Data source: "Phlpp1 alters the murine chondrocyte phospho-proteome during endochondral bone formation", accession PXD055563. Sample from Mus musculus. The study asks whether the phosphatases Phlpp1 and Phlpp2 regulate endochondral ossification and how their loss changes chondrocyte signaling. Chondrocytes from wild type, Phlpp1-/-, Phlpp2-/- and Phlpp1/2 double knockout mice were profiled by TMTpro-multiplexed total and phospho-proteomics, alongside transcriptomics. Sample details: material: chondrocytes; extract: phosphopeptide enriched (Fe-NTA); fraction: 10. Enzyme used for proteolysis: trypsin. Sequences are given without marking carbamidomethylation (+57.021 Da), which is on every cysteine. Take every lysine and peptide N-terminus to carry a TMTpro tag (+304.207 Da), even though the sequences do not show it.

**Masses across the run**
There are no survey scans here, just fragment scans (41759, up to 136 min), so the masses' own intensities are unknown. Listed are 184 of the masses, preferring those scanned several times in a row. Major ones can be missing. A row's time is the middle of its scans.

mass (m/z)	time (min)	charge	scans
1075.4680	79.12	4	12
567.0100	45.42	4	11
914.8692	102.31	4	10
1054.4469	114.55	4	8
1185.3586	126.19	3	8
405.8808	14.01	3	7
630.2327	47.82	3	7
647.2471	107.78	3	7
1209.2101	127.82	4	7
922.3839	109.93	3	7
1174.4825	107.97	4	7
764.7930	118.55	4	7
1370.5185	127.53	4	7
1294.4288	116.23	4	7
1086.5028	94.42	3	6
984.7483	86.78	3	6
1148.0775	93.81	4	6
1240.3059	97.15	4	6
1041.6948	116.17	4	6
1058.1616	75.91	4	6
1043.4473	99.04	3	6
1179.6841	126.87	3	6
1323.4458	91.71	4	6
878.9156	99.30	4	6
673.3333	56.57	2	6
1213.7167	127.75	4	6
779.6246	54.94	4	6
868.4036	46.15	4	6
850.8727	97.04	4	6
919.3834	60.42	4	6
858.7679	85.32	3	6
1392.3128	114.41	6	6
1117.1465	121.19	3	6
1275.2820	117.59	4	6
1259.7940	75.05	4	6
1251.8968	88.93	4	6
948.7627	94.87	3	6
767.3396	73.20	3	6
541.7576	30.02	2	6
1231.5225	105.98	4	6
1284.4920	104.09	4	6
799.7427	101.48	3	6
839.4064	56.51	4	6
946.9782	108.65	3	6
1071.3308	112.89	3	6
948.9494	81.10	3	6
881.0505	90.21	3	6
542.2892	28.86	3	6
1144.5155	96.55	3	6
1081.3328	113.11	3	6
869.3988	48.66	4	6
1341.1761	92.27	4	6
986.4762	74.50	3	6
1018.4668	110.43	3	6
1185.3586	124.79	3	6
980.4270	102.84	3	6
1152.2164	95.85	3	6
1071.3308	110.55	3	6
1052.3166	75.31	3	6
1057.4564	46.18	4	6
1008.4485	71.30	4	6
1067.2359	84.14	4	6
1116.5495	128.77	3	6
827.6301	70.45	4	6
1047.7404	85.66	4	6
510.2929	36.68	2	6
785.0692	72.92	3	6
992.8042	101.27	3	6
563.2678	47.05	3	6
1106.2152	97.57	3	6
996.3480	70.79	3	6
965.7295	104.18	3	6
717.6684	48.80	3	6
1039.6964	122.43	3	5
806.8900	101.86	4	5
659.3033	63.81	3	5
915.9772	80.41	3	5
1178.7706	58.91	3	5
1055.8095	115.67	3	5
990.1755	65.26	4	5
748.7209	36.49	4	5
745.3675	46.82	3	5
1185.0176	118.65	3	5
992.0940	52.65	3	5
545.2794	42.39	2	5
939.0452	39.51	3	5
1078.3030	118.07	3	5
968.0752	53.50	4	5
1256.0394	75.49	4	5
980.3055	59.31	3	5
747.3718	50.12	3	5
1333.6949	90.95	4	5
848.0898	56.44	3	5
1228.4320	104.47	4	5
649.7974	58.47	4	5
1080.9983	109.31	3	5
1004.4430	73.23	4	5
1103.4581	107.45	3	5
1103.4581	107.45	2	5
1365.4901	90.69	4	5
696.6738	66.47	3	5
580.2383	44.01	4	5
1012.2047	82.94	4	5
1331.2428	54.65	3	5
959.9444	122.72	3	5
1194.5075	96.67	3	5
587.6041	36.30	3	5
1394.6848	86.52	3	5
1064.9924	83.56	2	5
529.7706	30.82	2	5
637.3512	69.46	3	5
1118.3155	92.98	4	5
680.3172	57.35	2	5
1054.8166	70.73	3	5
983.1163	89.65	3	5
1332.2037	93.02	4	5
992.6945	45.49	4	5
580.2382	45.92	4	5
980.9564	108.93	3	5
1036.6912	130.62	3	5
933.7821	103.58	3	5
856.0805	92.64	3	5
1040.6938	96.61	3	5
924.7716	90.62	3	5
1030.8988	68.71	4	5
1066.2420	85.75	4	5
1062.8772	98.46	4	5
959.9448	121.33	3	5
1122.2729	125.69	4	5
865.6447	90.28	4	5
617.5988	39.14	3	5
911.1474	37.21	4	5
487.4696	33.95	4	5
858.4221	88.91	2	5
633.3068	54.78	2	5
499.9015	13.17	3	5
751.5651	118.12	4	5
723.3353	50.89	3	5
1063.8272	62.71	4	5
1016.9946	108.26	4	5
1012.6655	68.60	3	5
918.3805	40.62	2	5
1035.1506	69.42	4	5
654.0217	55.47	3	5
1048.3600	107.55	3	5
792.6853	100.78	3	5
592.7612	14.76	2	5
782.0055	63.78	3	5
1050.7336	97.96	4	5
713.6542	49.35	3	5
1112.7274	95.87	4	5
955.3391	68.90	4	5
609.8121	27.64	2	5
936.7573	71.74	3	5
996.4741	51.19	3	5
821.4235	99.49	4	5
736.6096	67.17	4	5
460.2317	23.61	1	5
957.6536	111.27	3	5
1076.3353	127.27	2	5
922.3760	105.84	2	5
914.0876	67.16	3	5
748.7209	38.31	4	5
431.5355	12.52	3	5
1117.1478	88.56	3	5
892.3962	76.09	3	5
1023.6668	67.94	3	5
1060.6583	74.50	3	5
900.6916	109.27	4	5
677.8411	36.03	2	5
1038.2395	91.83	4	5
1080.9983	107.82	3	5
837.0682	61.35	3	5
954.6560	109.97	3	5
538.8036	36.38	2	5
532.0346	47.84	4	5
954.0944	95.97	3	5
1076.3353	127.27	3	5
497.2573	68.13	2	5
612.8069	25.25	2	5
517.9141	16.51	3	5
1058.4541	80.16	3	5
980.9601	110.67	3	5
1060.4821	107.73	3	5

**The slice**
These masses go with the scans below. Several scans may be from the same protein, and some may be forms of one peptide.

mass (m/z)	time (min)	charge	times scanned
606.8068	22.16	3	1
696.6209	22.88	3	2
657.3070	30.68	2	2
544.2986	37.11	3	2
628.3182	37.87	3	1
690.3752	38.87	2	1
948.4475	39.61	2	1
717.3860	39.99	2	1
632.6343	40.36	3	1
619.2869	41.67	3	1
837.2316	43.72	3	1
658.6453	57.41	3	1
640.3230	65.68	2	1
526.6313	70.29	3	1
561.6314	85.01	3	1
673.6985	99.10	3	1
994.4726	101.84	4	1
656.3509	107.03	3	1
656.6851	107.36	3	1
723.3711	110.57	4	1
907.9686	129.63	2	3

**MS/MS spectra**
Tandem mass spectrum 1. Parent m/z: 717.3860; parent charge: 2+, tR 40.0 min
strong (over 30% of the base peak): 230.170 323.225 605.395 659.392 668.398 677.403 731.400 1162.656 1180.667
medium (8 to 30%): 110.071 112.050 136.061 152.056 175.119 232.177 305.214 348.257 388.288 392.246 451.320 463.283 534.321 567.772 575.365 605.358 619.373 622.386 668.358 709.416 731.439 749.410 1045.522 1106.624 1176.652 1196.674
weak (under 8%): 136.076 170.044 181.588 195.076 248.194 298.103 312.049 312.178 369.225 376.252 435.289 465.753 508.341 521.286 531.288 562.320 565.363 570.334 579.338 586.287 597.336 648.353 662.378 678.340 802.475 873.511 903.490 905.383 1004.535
Peak identities:
  305.214 cleaved tag
  392.246 b1
  435.289 a2
  451.320 y1
  463.283 b2
  508.341 y2
  534.321 b3
  605.358 b4
  605.395 y3
  662.378 b5
  668.398 p-H3PO4 2+
  731.400 b6-H3PO4
  731.439 y5-H3PO4
  802.475 y6-H3PO4
  873.511 y7-H3PO4
Match: SAAAGS(+79.97)PGK
Certainty: 0.99
Not ruled out: none close
Source protein: Pericentrin (Pcnt, P48725)

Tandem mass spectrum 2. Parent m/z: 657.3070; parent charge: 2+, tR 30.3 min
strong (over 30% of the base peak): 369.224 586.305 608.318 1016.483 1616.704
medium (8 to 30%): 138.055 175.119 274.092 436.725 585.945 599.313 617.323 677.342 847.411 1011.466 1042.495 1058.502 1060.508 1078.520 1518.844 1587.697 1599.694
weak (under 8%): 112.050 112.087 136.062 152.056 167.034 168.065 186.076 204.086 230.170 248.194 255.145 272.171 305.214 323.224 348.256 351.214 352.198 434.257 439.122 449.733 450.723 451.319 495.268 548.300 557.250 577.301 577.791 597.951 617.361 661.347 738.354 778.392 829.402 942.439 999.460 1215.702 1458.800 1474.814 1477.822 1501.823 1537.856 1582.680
Peak identities:
  112.087 imm. R-NH3
  175.119 y1
  255.145 y2-NH3
  272.171 y2
  305.214 cleaved tag
  351.214 y3-H2O
  352.198 y3-NH3
  369.224 y3
  434.257 b1
  548.300 b2
  608.318 p-H3PO4 2+
  677.342 b3
  778.392 b4
  847.411 b5-H3PO4
Match: ENETS(+79.97)PPR
Certainty: 0.99
Not ruled out: none close
Source protein: Serologically defined colon cancer antigen 8 homolog (Sdccag8, Q80UF4)

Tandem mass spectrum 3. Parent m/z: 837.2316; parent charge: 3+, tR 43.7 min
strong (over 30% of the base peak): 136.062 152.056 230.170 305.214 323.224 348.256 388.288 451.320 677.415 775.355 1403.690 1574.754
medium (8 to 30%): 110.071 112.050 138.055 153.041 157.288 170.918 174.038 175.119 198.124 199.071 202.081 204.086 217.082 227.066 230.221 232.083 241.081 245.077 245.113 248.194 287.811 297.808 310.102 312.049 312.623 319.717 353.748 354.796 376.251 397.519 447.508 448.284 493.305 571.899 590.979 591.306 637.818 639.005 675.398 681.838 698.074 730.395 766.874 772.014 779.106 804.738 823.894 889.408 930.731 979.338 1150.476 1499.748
Peak identities: -
Match: unidentified

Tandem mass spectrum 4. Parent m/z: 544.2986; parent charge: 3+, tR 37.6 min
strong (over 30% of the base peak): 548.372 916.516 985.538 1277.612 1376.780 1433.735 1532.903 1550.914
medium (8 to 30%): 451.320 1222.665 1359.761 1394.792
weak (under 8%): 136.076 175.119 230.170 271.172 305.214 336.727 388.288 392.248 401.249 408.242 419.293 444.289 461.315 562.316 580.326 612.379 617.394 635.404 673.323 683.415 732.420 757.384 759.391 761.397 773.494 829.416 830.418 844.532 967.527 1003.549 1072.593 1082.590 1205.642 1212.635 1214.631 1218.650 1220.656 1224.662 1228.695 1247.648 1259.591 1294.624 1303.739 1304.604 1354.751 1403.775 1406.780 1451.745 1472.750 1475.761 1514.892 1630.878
Peak identities:
  271.172 b2-NH3 2+
  305.214 cleaved tag
  401.249 b5 2+
  451.320 y1
  461.315 b1
  548.372 y2
  612.379 b3-NH3
  617.394 y3-H3PO4
  683.415 b4-NH3
  732.420 y4-H3PO4
  916.516 b6
  985.538 b7-H3PO4
  1072.593 y8-H3PO4
  1082.590 b8-H3PO4
  1630.878 p
Match: RPAATDS(+79.97)PK
Certainty: 0.95
Not ruled out: none close
Source protein: Btk-PH-domain binding protein (Mllt1, Q9ERL0)

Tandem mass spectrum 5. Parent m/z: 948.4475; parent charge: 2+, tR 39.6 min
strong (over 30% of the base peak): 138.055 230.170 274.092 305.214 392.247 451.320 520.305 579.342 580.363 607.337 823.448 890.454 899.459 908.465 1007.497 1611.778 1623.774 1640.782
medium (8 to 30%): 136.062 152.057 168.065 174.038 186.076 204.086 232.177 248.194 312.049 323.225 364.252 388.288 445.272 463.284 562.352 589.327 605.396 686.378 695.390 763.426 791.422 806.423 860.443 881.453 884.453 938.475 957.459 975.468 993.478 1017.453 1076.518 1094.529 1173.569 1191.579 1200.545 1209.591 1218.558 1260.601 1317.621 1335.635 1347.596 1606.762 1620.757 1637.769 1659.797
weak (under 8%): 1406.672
Peak identities:
  305.214 cleaved tag
  364.252 a1
  392.247 b1
  445.272 b2-H2O
  451.320 y1
  463.284 b2
  520.305 b3
  562.352 y2-H2O
  579.342 a4
  580.363 y2
  589.327 b4-H2O
  607.337 b4
  686.378 b5-H2O
  695.390 y3
  763.426 a6
  791.422 b6
  806.423 y4-NH3
  823.448 y4
  860.443 b7-H3PO4
  899.459 p-H3PO4 2+
  938.475 y5
  975.468 b8-H3PO4
  1007.497 y6-H3PO4
  1094.529 y7-H3PO4
  1191.579 y8-H3PO4
  1218.558 b10-H3PO4
  1335.635 y10-H3PO4
  1347.596 b11-H3PO4
  1406.672 y11-H3PO4
Match: SAGSPSS(+79.97)DQDEK
Certainty: 0.98
Not ruled out: none close
Source protein: Protein PRRC2C (Prrc2c, Q3TLH4)

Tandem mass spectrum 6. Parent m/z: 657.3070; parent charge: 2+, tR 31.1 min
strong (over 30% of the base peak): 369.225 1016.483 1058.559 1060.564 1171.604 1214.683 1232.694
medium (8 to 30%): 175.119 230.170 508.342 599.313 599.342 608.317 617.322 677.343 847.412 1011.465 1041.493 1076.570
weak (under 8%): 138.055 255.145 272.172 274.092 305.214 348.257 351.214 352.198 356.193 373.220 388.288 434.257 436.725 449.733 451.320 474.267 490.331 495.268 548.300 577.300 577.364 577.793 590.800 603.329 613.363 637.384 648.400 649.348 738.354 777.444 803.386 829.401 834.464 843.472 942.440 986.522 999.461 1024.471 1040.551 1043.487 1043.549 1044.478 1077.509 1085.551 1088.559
Same precursor as scan 2. Shared peaks include scan 2's b1, b2, b3, y1, y2 and y3.
Peak identities:
  175.119 y1
  255.145 y2-NH3
  272.172 y2
  305.214 cleaved tag
  351.214 y3-H2O
  352.198 y3-NH3
  369.225 y3
  434.257 b1
  548.300 b2
  608.317 p-H3PO4 2+
  649.348 a3
  677.343 b3
  847.412 b5-H3PO4
Match: ENETS(+79.97)PPR
Certainty: 0.85
Not ruled out: ENET(+79.97)SPPR [0.10]
Localization is not certain.
Source protein: Serologically defined colon cancer antigen 8 homolog (Sdccag8, Q80UF4)

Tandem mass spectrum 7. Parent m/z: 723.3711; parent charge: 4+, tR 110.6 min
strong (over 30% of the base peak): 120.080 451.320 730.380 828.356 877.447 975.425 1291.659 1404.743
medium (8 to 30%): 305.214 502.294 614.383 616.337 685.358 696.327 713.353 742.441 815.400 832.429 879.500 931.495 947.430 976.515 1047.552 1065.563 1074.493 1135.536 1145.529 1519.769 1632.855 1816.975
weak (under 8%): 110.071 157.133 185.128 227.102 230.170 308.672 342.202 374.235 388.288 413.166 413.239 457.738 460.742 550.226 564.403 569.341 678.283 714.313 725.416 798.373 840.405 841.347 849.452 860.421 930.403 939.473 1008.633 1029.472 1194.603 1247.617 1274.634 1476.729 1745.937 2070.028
Peak identities:
  110.071 imm. H
  120.080 imm. F
  157.133 internal-AI-CO
  185.128 internal-AI
  227.102 internal-PE
  305.214 cleaved tag
  342.202 internal-ILD
  413.166 internal-PEGE
  413.239 internal-AILD
  451.320 y1
  502.294 b2-H3PO4
  550.226 internal-PEGEH
  614.383 y2
  616.337 b3-H3PO4
  678.283 internal-PEGEHQ
  714.313 b3
  725.416 y3-NH3
  730.380 b4-H3PO4
  742.441 y3
  828.356 b4
  877.447 b5-H3PO4
  879.500 y4
  947.430 a5
  975.425 b5
  976.515 b6-H3PO4
  1047.552 b7-H3PO4
  1065.563 y6
  1074.493 b6
  1145.529 b7
  1194.603 y7
  1274.634 y8-NH3
  1291.659 y8
  1404.743 y9
  1519.769 y10
  1632.855 y11
  1745.937 y12
  1816.975 y13
Match: S(+79.97)QNNFVAILDLPEGEHQYK
Certainty: 0.99
Not ruled out: none close
Source protein: 5'-AMP-activated protein kinase subunit beta-1 (Prkab1, Q9R078)

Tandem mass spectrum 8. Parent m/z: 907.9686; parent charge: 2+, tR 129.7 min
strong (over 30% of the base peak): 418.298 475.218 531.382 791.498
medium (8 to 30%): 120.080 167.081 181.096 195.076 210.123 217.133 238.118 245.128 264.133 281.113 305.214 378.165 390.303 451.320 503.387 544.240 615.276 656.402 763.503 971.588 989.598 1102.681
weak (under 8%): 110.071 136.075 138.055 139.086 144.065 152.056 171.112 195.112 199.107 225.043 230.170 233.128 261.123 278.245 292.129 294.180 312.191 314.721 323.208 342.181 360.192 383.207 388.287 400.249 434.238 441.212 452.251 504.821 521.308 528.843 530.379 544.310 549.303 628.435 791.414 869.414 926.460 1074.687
Peak identities:
  120.080 imm. F
  136.075 imm. Y
  171.112 internal-PT-CO
  181.096 internal-PT-H2O
  195.112 internal-PP
  199.107 internal-PT
  217.133 internal-PF-CO
  233.128 internal-PY-CO
  245.128 internal-PF
  261.123 internal-PY
  281.113 y2
  294.180 internal-PTL-H2O
  305.214 cleaved tag
  312.191 internal-PTL
  342.181 internal-PPF
  378.165 y3
  390.303 a1
  418.298 b1
  475.218 y4
  503.387 a2
  531.382 b2
  544.240 y5-H3PO4
  615.276 y6-H3PO4
  628.435 b3
  763.503 a4
  791.498 b4
  926.460 y9-H3PO4
  971.588 b6-H2O
  989.598 b6
  1074.687 a7
  1102.681 b7
Match: LLPYPTLAS(+79.97)PPFD
Certainty: 0.99
Not ruled out: none close
Source protein: TCF3 fusion partner homolog (Tfpt, Q3U1J1)

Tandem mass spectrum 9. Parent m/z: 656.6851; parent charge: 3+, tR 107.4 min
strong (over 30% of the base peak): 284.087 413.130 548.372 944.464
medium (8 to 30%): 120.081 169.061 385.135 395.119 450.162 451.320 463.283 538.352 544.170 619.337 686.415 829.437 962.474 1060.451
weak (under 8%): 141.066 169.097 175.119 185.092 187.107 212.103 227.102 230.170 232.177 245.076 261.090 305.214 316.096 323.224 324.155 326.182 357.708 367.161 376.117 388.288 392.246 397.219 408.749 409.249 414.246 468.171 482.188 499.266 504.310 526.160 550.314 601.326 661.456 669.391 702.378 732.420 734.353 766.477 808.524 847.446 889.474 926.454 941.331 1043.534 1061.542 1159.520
Peak identities:
  120.081 imm. F
  305.214 cleaved tag
  392.246 b1
  451.320 y1
  463.283 b2
  548.372 y2
  550.314 b3
  619.337 b4-H3PO4
  661.456 y3
  732.420 b5-H3PO4
  808.524 y4
  847.446 b6-H3PO4
  962.474 b7-H3PO4
  1060.451 b7
  1061.542 b8-H3PO4
  1159.520 b8
Match: SASS(+79.97)LDDVFLPK with an M+1 precursor
Certainty: 0.95
Not ruled out: none close
Source protein: Protein FAM193B (Fam193b, Q3U2K0)

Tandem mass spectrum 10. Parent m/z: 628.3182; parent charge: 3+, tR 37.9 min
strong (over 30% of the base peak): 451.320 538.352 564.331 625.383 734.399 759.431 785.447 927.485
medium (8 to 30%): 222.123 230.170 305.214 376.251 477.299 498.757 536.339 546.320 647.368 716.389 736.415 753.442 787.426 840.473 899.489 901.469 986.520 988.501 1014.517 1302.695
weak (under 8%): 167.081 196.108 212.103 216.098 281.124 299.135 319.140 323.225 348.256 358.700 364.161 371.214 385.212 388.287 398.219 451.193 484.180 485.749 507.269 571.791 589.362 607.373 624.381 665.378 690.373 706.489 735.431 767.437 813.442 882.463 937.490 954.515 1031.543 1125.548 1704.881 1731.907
Peak identities:
  212.103 internal-PN
  216.098 internal-SQ
  281.124 internal-PNS-H2O
  299.135 internal-PNS
  305.214 cleaved tag
  348.256 a1
  376.251 b1
  451.320 y1
  477.299 b2
  536.339 a3
  538.352 y2
  546.320 b3-H2O
  564.331 b3
  607.373 y3-H2O
  625.383 y3
  647.368 b4-H2O
  665.378 b4
  734.399 b5-H3PO4
  735.431 y4-H2O
  736.415 y4-NH3
  753.442 y4
  840.473 y5
  937.490 y6-NH3
  954.515 y6
Match: ATSTS(+79.97)PNSQSSK
Certainty: 0.98
Not ruled out: none close
Source protein: Protein PRRC2C (Prrc2c, Q3TLH4)

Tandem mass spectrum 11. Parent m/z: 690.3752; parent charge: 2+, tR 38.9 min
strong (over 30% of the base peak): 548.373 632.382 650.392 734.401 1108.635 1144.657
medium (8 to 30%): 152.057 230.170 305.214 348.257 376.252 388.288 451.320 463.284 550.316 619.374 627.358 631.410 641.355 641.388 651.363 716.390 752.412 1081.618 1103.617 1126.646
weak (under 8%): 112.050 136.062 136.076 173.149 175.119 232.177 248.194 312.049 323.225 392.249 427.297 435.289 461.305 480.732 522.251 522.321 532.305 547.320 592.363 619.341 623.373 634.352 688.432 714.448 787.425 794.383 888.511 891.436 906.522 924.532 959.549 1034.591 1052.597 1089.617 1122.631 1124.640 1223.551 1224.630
Peak identities:
  305.214 cleaved tag
  348.257 a1
  376.252 b1
  435.289 a2
  451.320 y1
  463.284 b2
  522.321 a3
  532.305 b3-H2O
  548.373 y2
  550.316 b3
  631.410 y3-H3PO4
  641.388 p-H3PO4 2+
  651.363 b4
  734.401 b5-H3PO4
  906.522 y6-H3PO4
Match: ASSTT(+79.97)PK
Certainty: 0.99
Not ruled out: none close
Source protein: THO complex subunit 2 (Thoc2, B1AZI6)

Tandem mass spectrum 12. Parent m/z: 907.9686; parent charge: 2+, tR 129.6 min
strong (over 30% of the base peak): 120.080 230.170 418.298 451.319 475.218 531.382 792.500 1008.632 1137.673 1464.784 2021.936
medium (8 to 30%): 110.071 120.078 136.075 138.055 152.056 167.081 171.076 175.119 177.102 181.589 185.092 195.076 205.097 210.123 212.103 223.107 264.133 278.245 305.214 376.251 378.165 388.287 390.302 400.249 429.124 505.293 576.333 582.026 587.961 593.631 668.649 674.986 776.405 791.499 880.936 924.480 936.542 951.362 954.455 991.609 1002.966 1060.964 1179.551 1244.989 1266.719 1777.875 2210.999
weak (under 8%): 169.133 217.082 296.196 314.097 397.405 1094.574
The same precursor as scan 8 and at about the same time. Recurring here: that scan's b1, b2, b4, y3 and y4.
Peak identities:
  120.080 imm. F
  136.075 imm. Y
  305.214 cleaved tag
  378.165 y3
  390.302 a1
  418.298 b1
  475.218 y4
  531.382 b2
  791.499 b4
Match: LLPYPTLAS(+79.97)PPFD
Certainty: 0.80
Not ruled out: LLPYPT(+79.97)LASPPFD [0.10]
Localization is not certain.
Source protein: TCF3 fusion partner homolog (Tfpt, Q3U1J1)

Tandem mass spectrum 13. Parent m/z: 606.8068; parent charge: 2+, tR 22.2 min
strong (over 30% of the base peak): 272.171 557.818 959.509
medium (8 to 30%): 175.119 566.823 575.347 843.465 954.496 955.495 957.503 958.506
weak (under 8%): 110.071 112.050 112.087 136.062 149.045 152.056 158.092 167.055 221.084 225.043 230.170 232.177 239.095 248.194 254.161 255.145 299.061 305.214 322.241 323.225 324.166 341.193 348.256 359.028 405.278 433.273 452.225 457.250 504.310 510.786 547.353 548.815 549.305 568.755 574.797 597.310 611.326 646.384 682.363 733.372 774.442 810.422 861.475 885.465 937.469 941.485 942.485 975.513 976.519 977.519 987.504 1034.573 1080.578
Peak identities:
  112.087 imm. R-NH3
  158.092 y1-NH3
  175.119 y1
  254.161 y2-H2O
  255.145 y2-NH3
  272.171 y2
  305.214 cleaved tag
  341.193 y3-H3PO4
  405.278 a1
  433.273 b1
  504.310 b2
  547.353 a3
  557.818 p-H3PO4 2+
  575.347 b3
  611.326 y6-H3PO4
  646.384 b4
  682.363 y7-H3PO4
  774.442 b5
  843.465 b6-H3PO4
Match: QAAAQS(+79.97)PR
Certainty: 0.99
Not ruled out: none close
Source protein: Protein MCM10 homolog (Mcm10, Q0VBD2)

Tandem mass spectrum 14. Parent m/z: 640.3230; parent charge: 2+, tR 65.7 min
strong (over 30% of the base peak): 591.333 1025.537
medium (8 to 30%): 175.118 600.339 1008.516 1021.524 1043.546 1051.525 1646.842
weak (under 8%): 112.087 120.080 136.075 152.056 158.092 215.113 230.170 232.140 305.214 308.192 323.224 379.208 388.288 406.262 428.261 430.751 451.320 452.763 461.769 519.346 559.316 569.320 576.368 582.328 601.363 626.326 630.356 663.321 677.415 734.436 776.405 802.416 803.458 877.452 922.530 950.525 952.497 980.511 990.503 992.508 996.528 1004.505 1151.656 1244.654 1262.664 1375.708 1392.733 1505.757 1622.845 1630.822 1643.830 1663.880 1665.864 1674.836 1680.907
Peak identities:
  112.087 imm. R-NH3
  120.080 imm. F
  158.092 y1-NH3
  175.118 y1
  215.113 y2-NH3
  232.140 y2
  305.214 cleaved tag
  379.208 y3
  406.262 b1
  519.346 b2
  576.368 b3
  591.333 p-H3PO4 2+
  663.321 y7-H3PO4
  677.415 b4
  734.436 b5
  776.405 y8-H3PO4
  803.458 b6-H3PO4
  950.525 b7-H3PO4
Match: TLGTGS(+79.97)FGR
Certainty: 0.99
Not ruled out: none close
Source protein: cAMP-dependent protein kinase catalytic subunit alpha (Prkaca, P05132) (or a close relative)

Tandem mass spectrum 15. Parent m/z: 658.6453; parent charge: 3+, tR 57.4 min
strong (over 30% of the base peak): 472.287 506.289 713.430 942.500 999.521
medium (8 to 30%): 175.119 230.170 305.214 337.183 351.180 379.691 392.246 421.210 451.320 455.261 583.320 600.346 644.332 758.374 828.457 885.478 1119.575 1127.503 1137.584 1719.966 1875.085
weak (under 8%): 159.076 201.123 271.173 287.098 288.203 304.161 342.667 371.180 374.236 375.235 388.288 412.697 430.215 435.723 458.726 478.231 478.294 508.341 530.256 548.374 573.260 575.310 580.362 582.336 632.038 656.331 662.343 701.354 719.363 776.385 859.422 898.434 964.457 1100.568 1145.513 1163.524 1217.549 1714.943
Peak identities:
  159.076 internal-GT
  175.119 y1
  201.123 internal-SL
  271.173 y2-NH3
  287.098 internal-GGGD
  288.203 y2
  305.214 cleaved tag
  375.235 y3
  392.246 b1
  455.261 y4-NH3
  472.287 y4
  478.294 a2
  506.289 b2
  575.310 b3-H2O
  582.336 y5-H2O
  583.320 y5-NH3
  600.346 y5
  662.343 b4-H3PO4
  713.430 y6
  719.363 b5-H3PO4
  776.385 b6-H3PO4
  828.457 y7
  885.478 y8
  942.500 y9
  999.521 y10
  1100.568 y11
  1163.524 b11-H3PO4
Match: SNSS(+79.97)GGTGGGDLQPSLR
Certainty: 0.50
Not ruled out: SNS(+79.97)SGGTGGGDLQPSLR [0.45]
Localization is not certain.
Source protein: Ankyrin repeat domain 50 (Ankrd50, F7BE84)

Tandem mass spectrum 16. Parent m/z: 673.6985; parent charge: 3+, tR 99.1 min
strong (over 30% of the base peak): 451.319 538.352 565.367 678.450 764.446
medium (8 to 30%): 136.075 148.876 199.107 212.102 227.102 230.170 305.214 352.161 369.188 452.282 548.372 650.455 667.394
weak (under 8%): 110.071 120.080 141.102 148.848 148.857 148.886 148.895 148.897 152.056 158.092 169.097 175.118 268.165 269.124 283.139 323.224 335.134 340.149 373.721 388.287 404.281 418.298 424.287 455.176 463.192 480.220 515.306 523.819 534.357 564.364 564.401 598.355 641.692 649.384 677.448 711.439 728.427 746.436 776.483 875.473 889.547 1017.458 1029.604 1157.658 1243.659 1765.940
Peak identities:
  120.080 imm. F
  199.107 internal-PE-CO
  212.102 internal-PN
  227.102 internal-PE
  283.139 internal-PNA
  305.214 cleaved tag
  373.721 y4-H2O 2+
  424.287 a1
  451.319 y1
  452.282 b1
  538.352 y2
  565.367 b2
  649.384 y3-H2O
  650.455 a3
  667.394 y3
  678.450 b3
  746.436 y4-H2O
  764.446 y4
  875.473 y5-NH3
  889.547 b5
  1029.604 b7-H3PO4
  1157.658 b8-H3PO4
  1243.659 y9-H3PO4
Match: FLIPNAS(+79.97)QPESK
Certainty: 0.99
Not ruled out: none close
Source protein: 14-3-3 protein zeta/delta (Ywhaz, P63101)

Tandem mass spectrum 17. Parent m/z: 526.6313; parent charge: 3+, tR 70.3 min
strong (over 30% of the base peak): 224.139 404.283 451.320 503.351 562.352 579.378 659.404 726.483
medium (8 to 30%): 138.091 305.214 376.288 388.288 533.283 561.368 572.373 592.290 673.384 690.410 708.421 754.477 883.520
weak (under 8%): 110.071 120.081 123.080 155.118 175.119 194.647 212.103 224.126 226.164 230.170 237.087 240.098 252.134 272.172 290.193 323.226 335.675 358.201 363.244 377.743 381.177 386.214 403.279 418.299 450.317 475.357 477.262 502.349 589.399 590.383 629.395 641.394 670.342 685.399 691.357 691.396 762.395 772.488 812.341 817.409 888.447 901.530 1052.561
Peak identities:
  226.164 y1 2+
  290.193 y2 2+
  305.214 cleaved tag
  376.288 a1
  404.283 b1
  451.320 y1
  475.357 a2
  503.351 b2
  561.368 y2-H2O
  562.352 y2-NH3
  572.373 b3-H2O
  579.378 y2
  590.383 b3
  659.404 b4-H3PO4
  690.410 y3-H2O
  691.396 y3-NH3
  708.421 y3
  772.488 b5-H3PO4
  901.530 b6-H3PO4
Match: VVSS(+79.97)IEQK
Certainty: 0.70
Not ruled out: VVS(+79.97)SIEQK [0.25]
Localization is not certain.
Source protein: 14-3-3 protein zeta/delta (Ywhaz, P63101)

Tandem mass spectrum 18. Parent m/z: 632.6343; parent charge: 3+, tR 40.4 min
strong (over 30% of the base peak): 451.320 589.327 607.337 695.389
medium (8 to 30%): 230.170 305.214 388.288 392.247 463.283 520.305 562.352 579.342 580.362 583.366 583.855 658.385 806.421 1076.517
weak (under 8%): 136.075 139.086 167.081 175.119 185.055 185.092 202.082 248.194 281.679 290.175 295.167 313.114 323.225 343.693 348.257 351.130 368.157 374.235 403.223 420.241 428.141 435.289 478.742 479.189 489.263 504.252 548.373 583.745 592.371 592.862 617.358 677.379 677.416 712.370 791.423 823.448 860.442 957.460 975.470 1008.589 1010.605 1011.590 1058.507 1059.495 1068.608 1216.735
The same neutral mass as scan 5, at another charge. The peaks in common include that scan's b2, b3, b4, b6, y1, y2, y3 and y4.
Peak identities:
  167.081 internal-SP-H2O
  185.092 internal-SP
  281.679 y2-H2O 2+
  305.214 cleaved tag
  392.247 b1
  403.223 y4-H2O 2+
  435.289 a2
  451.320 y1
  463.283 b2
  504.252 y6-H3PO4 2+
  520.305 b3
  562.352 y2-H2O
  579.342 a4
  580.362 y2
  589.327 b4-H2O
  607.337 b4
  677.379 y3-H2O
  695.389 y3
  791.423 b6
  806.421 y4-NH3
  823.448 y4
  860.442 b7-H3PO4
  975.470 b8-H3PO4
Match: SAGSPSS(+79.97)DQDEK
Certainty: 0.90
Not ruled out: none close
Source protein: Protein PRRC2C (Prrc2c, Q3TLH4)

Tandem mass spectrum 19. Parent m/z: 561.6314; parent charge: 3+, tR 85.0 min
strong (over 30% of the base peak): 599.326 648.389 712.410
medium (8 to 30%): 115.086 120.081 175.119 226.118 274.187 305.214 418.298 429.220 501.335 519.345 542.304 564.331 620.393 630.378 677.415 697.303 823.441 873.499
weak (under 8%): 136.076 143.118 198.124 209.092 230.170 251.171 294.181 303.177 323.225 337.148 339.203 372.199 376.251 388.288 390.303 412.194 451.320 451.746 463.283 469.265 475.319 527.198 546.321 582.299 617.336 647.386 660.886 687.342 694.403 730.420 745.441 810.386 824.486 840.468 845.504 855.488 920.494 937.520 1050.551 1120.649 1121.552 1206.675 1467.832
Peak identities:
  175.119 y1
  198.124 internal-PQ-CO
  226.118 internal-PQ
  303.177 y2
  305.214 cleaved tag
  339.203 internal-PQL
  372.199 y3-H3PO4
  390.303 a1
  418.298 b1
  429.220 y4-H3PO4
  469.265 y9-H3PO4 2+
  501.335 b2-H2O
  519.345 b2
  527.198 y4
  542.304 y5-H3PO4
  599.326 y6-H3PO4
  620.393 a3
  630.378 b3-H2O
  648.389 b3
  697.303 y6
  712.410 y7-H3PO4
  745.441 b4
  810.386 y7
  840.468 y8-H3PO4
  845.504 a5
  855.488 b5-H2O
  873.499 b5
  937.520 y9-H3PO4
Match: LTEPQLGLGS(+79.97)QR
Certainty: 0.99
Not ruled out: none close
Source protein: Stromal interaction molecule 1 (Stim1, P70302)

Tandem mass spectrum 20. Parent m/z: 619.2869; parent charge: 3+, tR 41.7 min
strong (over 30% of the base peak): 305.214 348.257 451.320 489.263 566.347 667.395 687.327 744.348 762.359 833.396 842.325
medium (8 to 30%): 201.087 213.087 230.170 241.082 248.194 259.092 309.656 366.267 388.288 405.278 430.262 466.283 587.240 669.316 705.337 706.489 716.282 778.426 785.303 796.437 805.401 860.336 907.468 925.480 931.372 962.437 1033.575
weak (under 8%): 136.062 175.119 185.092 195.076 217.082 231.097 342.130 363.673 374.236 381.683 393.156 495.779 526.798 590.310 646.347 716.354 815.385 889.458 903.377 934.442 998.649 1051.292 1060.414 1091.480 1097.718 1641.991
Peak identities:
  201.087 internal-AE
  213.087 internal-ET-H2O
  217.082 internal-ES
  231.097 internal-ET
  241.082 internal-EE-H2O
  259.092 internal-EE
  305.214 cleaved tag
  451.320 y1
  489.263 b2-H3PO4
  566.347 y2
  587.240 b2
  667.395 y3
  705.337 b4-H3PO4
  716.282 b3
  762.359 b5-H3PO4
  778.426 y4-H2O
  785.303 b4-H2O
  796.437 y4
  833.396 b6-H3PO4
  842.325 b5-H2O
  860.336 b5
  903.377 a6
  907.468 y5-H2O
  925.480 y5
  931.372 b6
  962.437 b7-H3PO4
  1060.414 b7
  1091.480 b8-H3PO4
Match: S(+79.97)DESGAEETDK
Certainty: 0.99
Not ruled out: none close
Source protein: THO complex subunit 2 (Thoc2, B1AZI6)

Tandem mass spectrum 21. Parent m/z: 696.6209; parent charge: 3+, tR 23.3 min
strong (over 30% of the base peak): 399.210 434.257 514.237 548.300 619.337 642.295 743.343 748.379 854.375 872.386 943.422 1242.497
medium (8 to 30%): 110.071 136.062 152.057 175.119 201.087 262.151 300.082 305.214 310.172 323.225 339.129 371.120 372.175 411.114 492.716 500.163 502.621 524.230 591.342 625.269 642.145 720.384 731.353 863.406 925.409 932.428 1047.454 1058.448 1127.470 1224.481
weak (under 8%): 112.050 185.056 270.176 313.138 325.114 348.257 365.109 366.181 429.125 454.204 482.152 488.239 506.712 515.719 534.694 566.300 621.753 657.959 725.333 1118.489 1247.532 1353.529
Peak identities:
  110.071 imm. H
  175.119 y1
  201.087 internal-AE
  262.151 y2
  305.214 cleaved tag
  313.138 y5-NH3 2+
  372.175 y6 2+
  399.210 y3
  434.257 b1
  514.237 y4
  548.300 b2
  591.342 a3
  619.337 b3
  621.753 y11-H3PO4 2+
  625.269 y5-NH3
  642.295 y5
  720.384 a4
  725.333 y6-H2O
  731.353 b4-NH3
  743.343 y6
  748.379 b4
  854.375 y7-H2O
  863.406 b5
  872.386 y7
  925.409 y8-H2O
  932.428 b6-H3PO4
  943.422 y8
  1047.454 b7-H3PO4
  1058.448 y9
  1118.489 b8-H3PO4
  1127.470 y10-H3PO4
  1242.497 y11-H3PO4
  1247.532 b9-H3PO4
Match: ENAEDS(+79.97)DAETQDHSR
Certainty: 0.99
Not ruled out: none close
Source protein: Oxysterol-binding protein-related protein 5 (Osbpl5, Q9ER64)

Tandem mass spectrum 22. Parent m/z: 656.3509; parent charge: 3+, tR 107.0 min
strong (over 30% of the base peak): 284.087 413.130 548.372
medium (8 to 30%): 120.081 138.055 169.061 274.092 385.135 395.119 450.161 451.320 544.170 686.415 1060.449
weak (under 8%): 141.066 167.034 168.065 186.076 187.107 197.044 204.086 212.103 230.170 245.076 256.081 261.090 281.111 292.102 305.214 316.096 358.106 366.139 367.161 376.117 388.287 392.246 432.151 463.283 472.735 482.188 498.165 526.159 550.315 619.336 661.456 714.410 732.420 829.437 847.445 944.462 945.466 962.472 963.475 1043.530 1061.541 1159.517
Peak identities:
  120.081 imm. F
  305.214 cleaved tag
  392.246 b1
  451.320 y1
  463.283 b2
  548.372 y2
  550.315 b3
  619.336 b4-H3PO4
  661.456 y3
  732.420 b5-H3PO4
  847.445 b6-H3PO4
  962.472 b7-H3PO4
  1060.449 b7
  1061.541 b8-H3PO4
  1159.517 b8
Match: SASS(+79.97)LDDVFLPK
Certainty: 0.95
Not ruled out: none close
Source protein: Protein FAM193B (Fam193b, Q3U2K0)

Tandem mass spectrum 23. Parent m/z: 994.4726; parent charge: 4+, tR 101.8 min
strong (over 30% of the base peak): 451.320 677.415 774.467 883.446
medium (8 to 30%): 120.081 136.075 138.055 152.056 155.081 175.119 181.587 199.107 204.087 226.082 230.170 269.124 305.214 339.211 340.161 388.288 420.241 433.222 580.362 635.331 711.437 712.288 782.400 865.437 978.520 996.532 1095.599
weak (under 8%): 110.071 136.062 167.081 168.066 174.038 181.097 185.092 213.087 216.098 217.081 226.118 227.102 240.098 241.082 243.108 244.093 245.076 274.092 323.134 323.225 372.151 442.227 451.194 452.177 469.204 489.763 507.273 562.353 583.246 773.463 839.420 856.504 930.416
Peak identities:
  120.081 imm. F
  155.081 internal-PG
  199.107 internal-EP-CO
  216.098 internal-SQ
  217.081 internal-TD
  226.082 internal-EN-H2O
  227.102 internal-EP
  243.108 internal-GNA
  244.093 internal-EN
  245.076 internal-ED
  269.124 internal-PGN
  305.214 cleaved tag
  339.211 y3 2+
  340.161 internal-PGNA
  372.151 internal-GNAE
  420.241 b1
  451.320 y1
  469.204 internal-PGNAE
  507.273 b2
  562.353 y2-H2O
  580.362 y2
  583.246 internal-PGNAEN
  635.331 b3
  677.415 y3
  774.467 y4
  782.400 b4
  865.437 b5-H2O
  883.446 b5
  978.520 b6-H2O
  996.532 b6
  1095.599 b7
Match: DSQFTIVLEDDGSQGTDVPT(+79.97)PGNAENEPPEK
Certainty: 0.55
Not ruled out: DSQFTIVLEDDGS(+79.97)QGTDVPTPGNAENEPPEK [0.25]; DSQFTIVLEDDGSQGT(+79.97)DVPTPGNAENEPPEK [0.10]
Localization is not certain.
Source protein: TCF3 fusion partner homolog (Tfpt, Q3U1J1)

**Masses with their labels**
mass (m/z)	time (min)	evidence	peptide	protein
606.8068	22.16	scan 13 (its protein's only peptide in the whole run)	QAAAQS(+79.97)PR	Mcm10 (rests on one peptide)
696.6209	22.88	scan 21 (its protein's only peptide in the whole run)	ENAEDS(+79.97)DAETQDHSR	Osbpl5 (rests on one peptide)
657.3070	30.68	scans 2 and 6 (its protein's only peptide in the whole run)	ENETS(+79.97)PPR	Sdccag8 (rests on one peptide)
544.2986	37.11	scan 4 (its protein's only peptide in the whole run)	RPAATDS(+79.97)PK	Mllt1 (rests on one peptide)
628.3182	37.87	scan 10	ATSTS(+79.97)PNSQSSK	Prrc2c
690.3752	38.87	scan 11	ASSTT(+79.97)PK	Thoc2
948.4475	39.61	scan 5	SAGSPSS(+79.97)DQDEK	Prrc2c
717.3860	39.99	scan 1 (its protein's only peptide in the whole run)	SAAAGS(+79.97)PGK	Pcnt (rests on one peptide)
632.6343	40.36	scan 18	SAGSPSS(+79.97)DQDEK	Prrc2c
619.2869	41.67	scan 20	S(+79.97)DESGAEETDK	Thoc2
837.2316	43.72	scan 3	not assigned	-
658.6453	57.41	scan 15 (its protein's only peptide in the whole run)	SNSS(+79.97)GGTGGGDLQPSLR (site uncertain)	Ankrd50 (rests on one peptide)
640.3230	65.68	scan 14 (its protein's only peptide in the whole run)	TLGTGS(+79.97)FGR	Prkaca (or a close relative) (rests on one peptide)
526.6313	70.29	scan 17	VVSS(+79.97)IEQK (site uncertain)	Ywhaz
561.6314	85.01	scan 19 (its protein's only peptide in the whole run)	LTEPQLGLGS(+79.97)QR	Stim1 (rests on one peptide)
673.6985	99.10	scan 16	FLIPNAS(+79.97)QPESK	Ywhaz
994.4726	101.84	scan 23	DSQFTIVLEDDGSQGTDVPT(+79.97)PGNAENEPPEK (site uncertain)	Tfpt
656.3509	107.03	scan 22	SASS(+79.97)LDDVFLPK	Fam193b
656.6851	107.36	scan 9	SASS(+79.97)LDDVFLPK with an M+1 precursor	Fam193b
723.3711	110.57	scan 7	S(+79.97)QNNFVAILDLPEGEHQYK	Prkab1
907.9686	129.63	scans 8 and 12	LLPYPTLAS(+79.97)PPFD	Tfpt

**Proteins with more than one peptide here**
- Scans 5, 10 and 18: 2 peptides of Protein PRRC2C (Prrc2c, Q3TLH4). These scans cover residues 186-197 and 2642-2653 of its 2846 residues.
- Scans 8, 12 and 23: 2 peptides of TCF3 fusion partner homolog (Tfpt, Q3U1J1). These scans cover residues 133-163 and 247-259 of its 259 residues.
- Scans 11 and 20: 2 peptides of THO complex subunit 2 (Thoc2, B1AZI6). These scans cover residues 1219-1229 and 1244-1250 of its 1594 residues.
- Scans 16 and 17: 2 peptides of 14-3-3 protein zeta/delta (Ywhaz, P63101). These scans cover residues 61-68 and 104-115 of its 245 residues.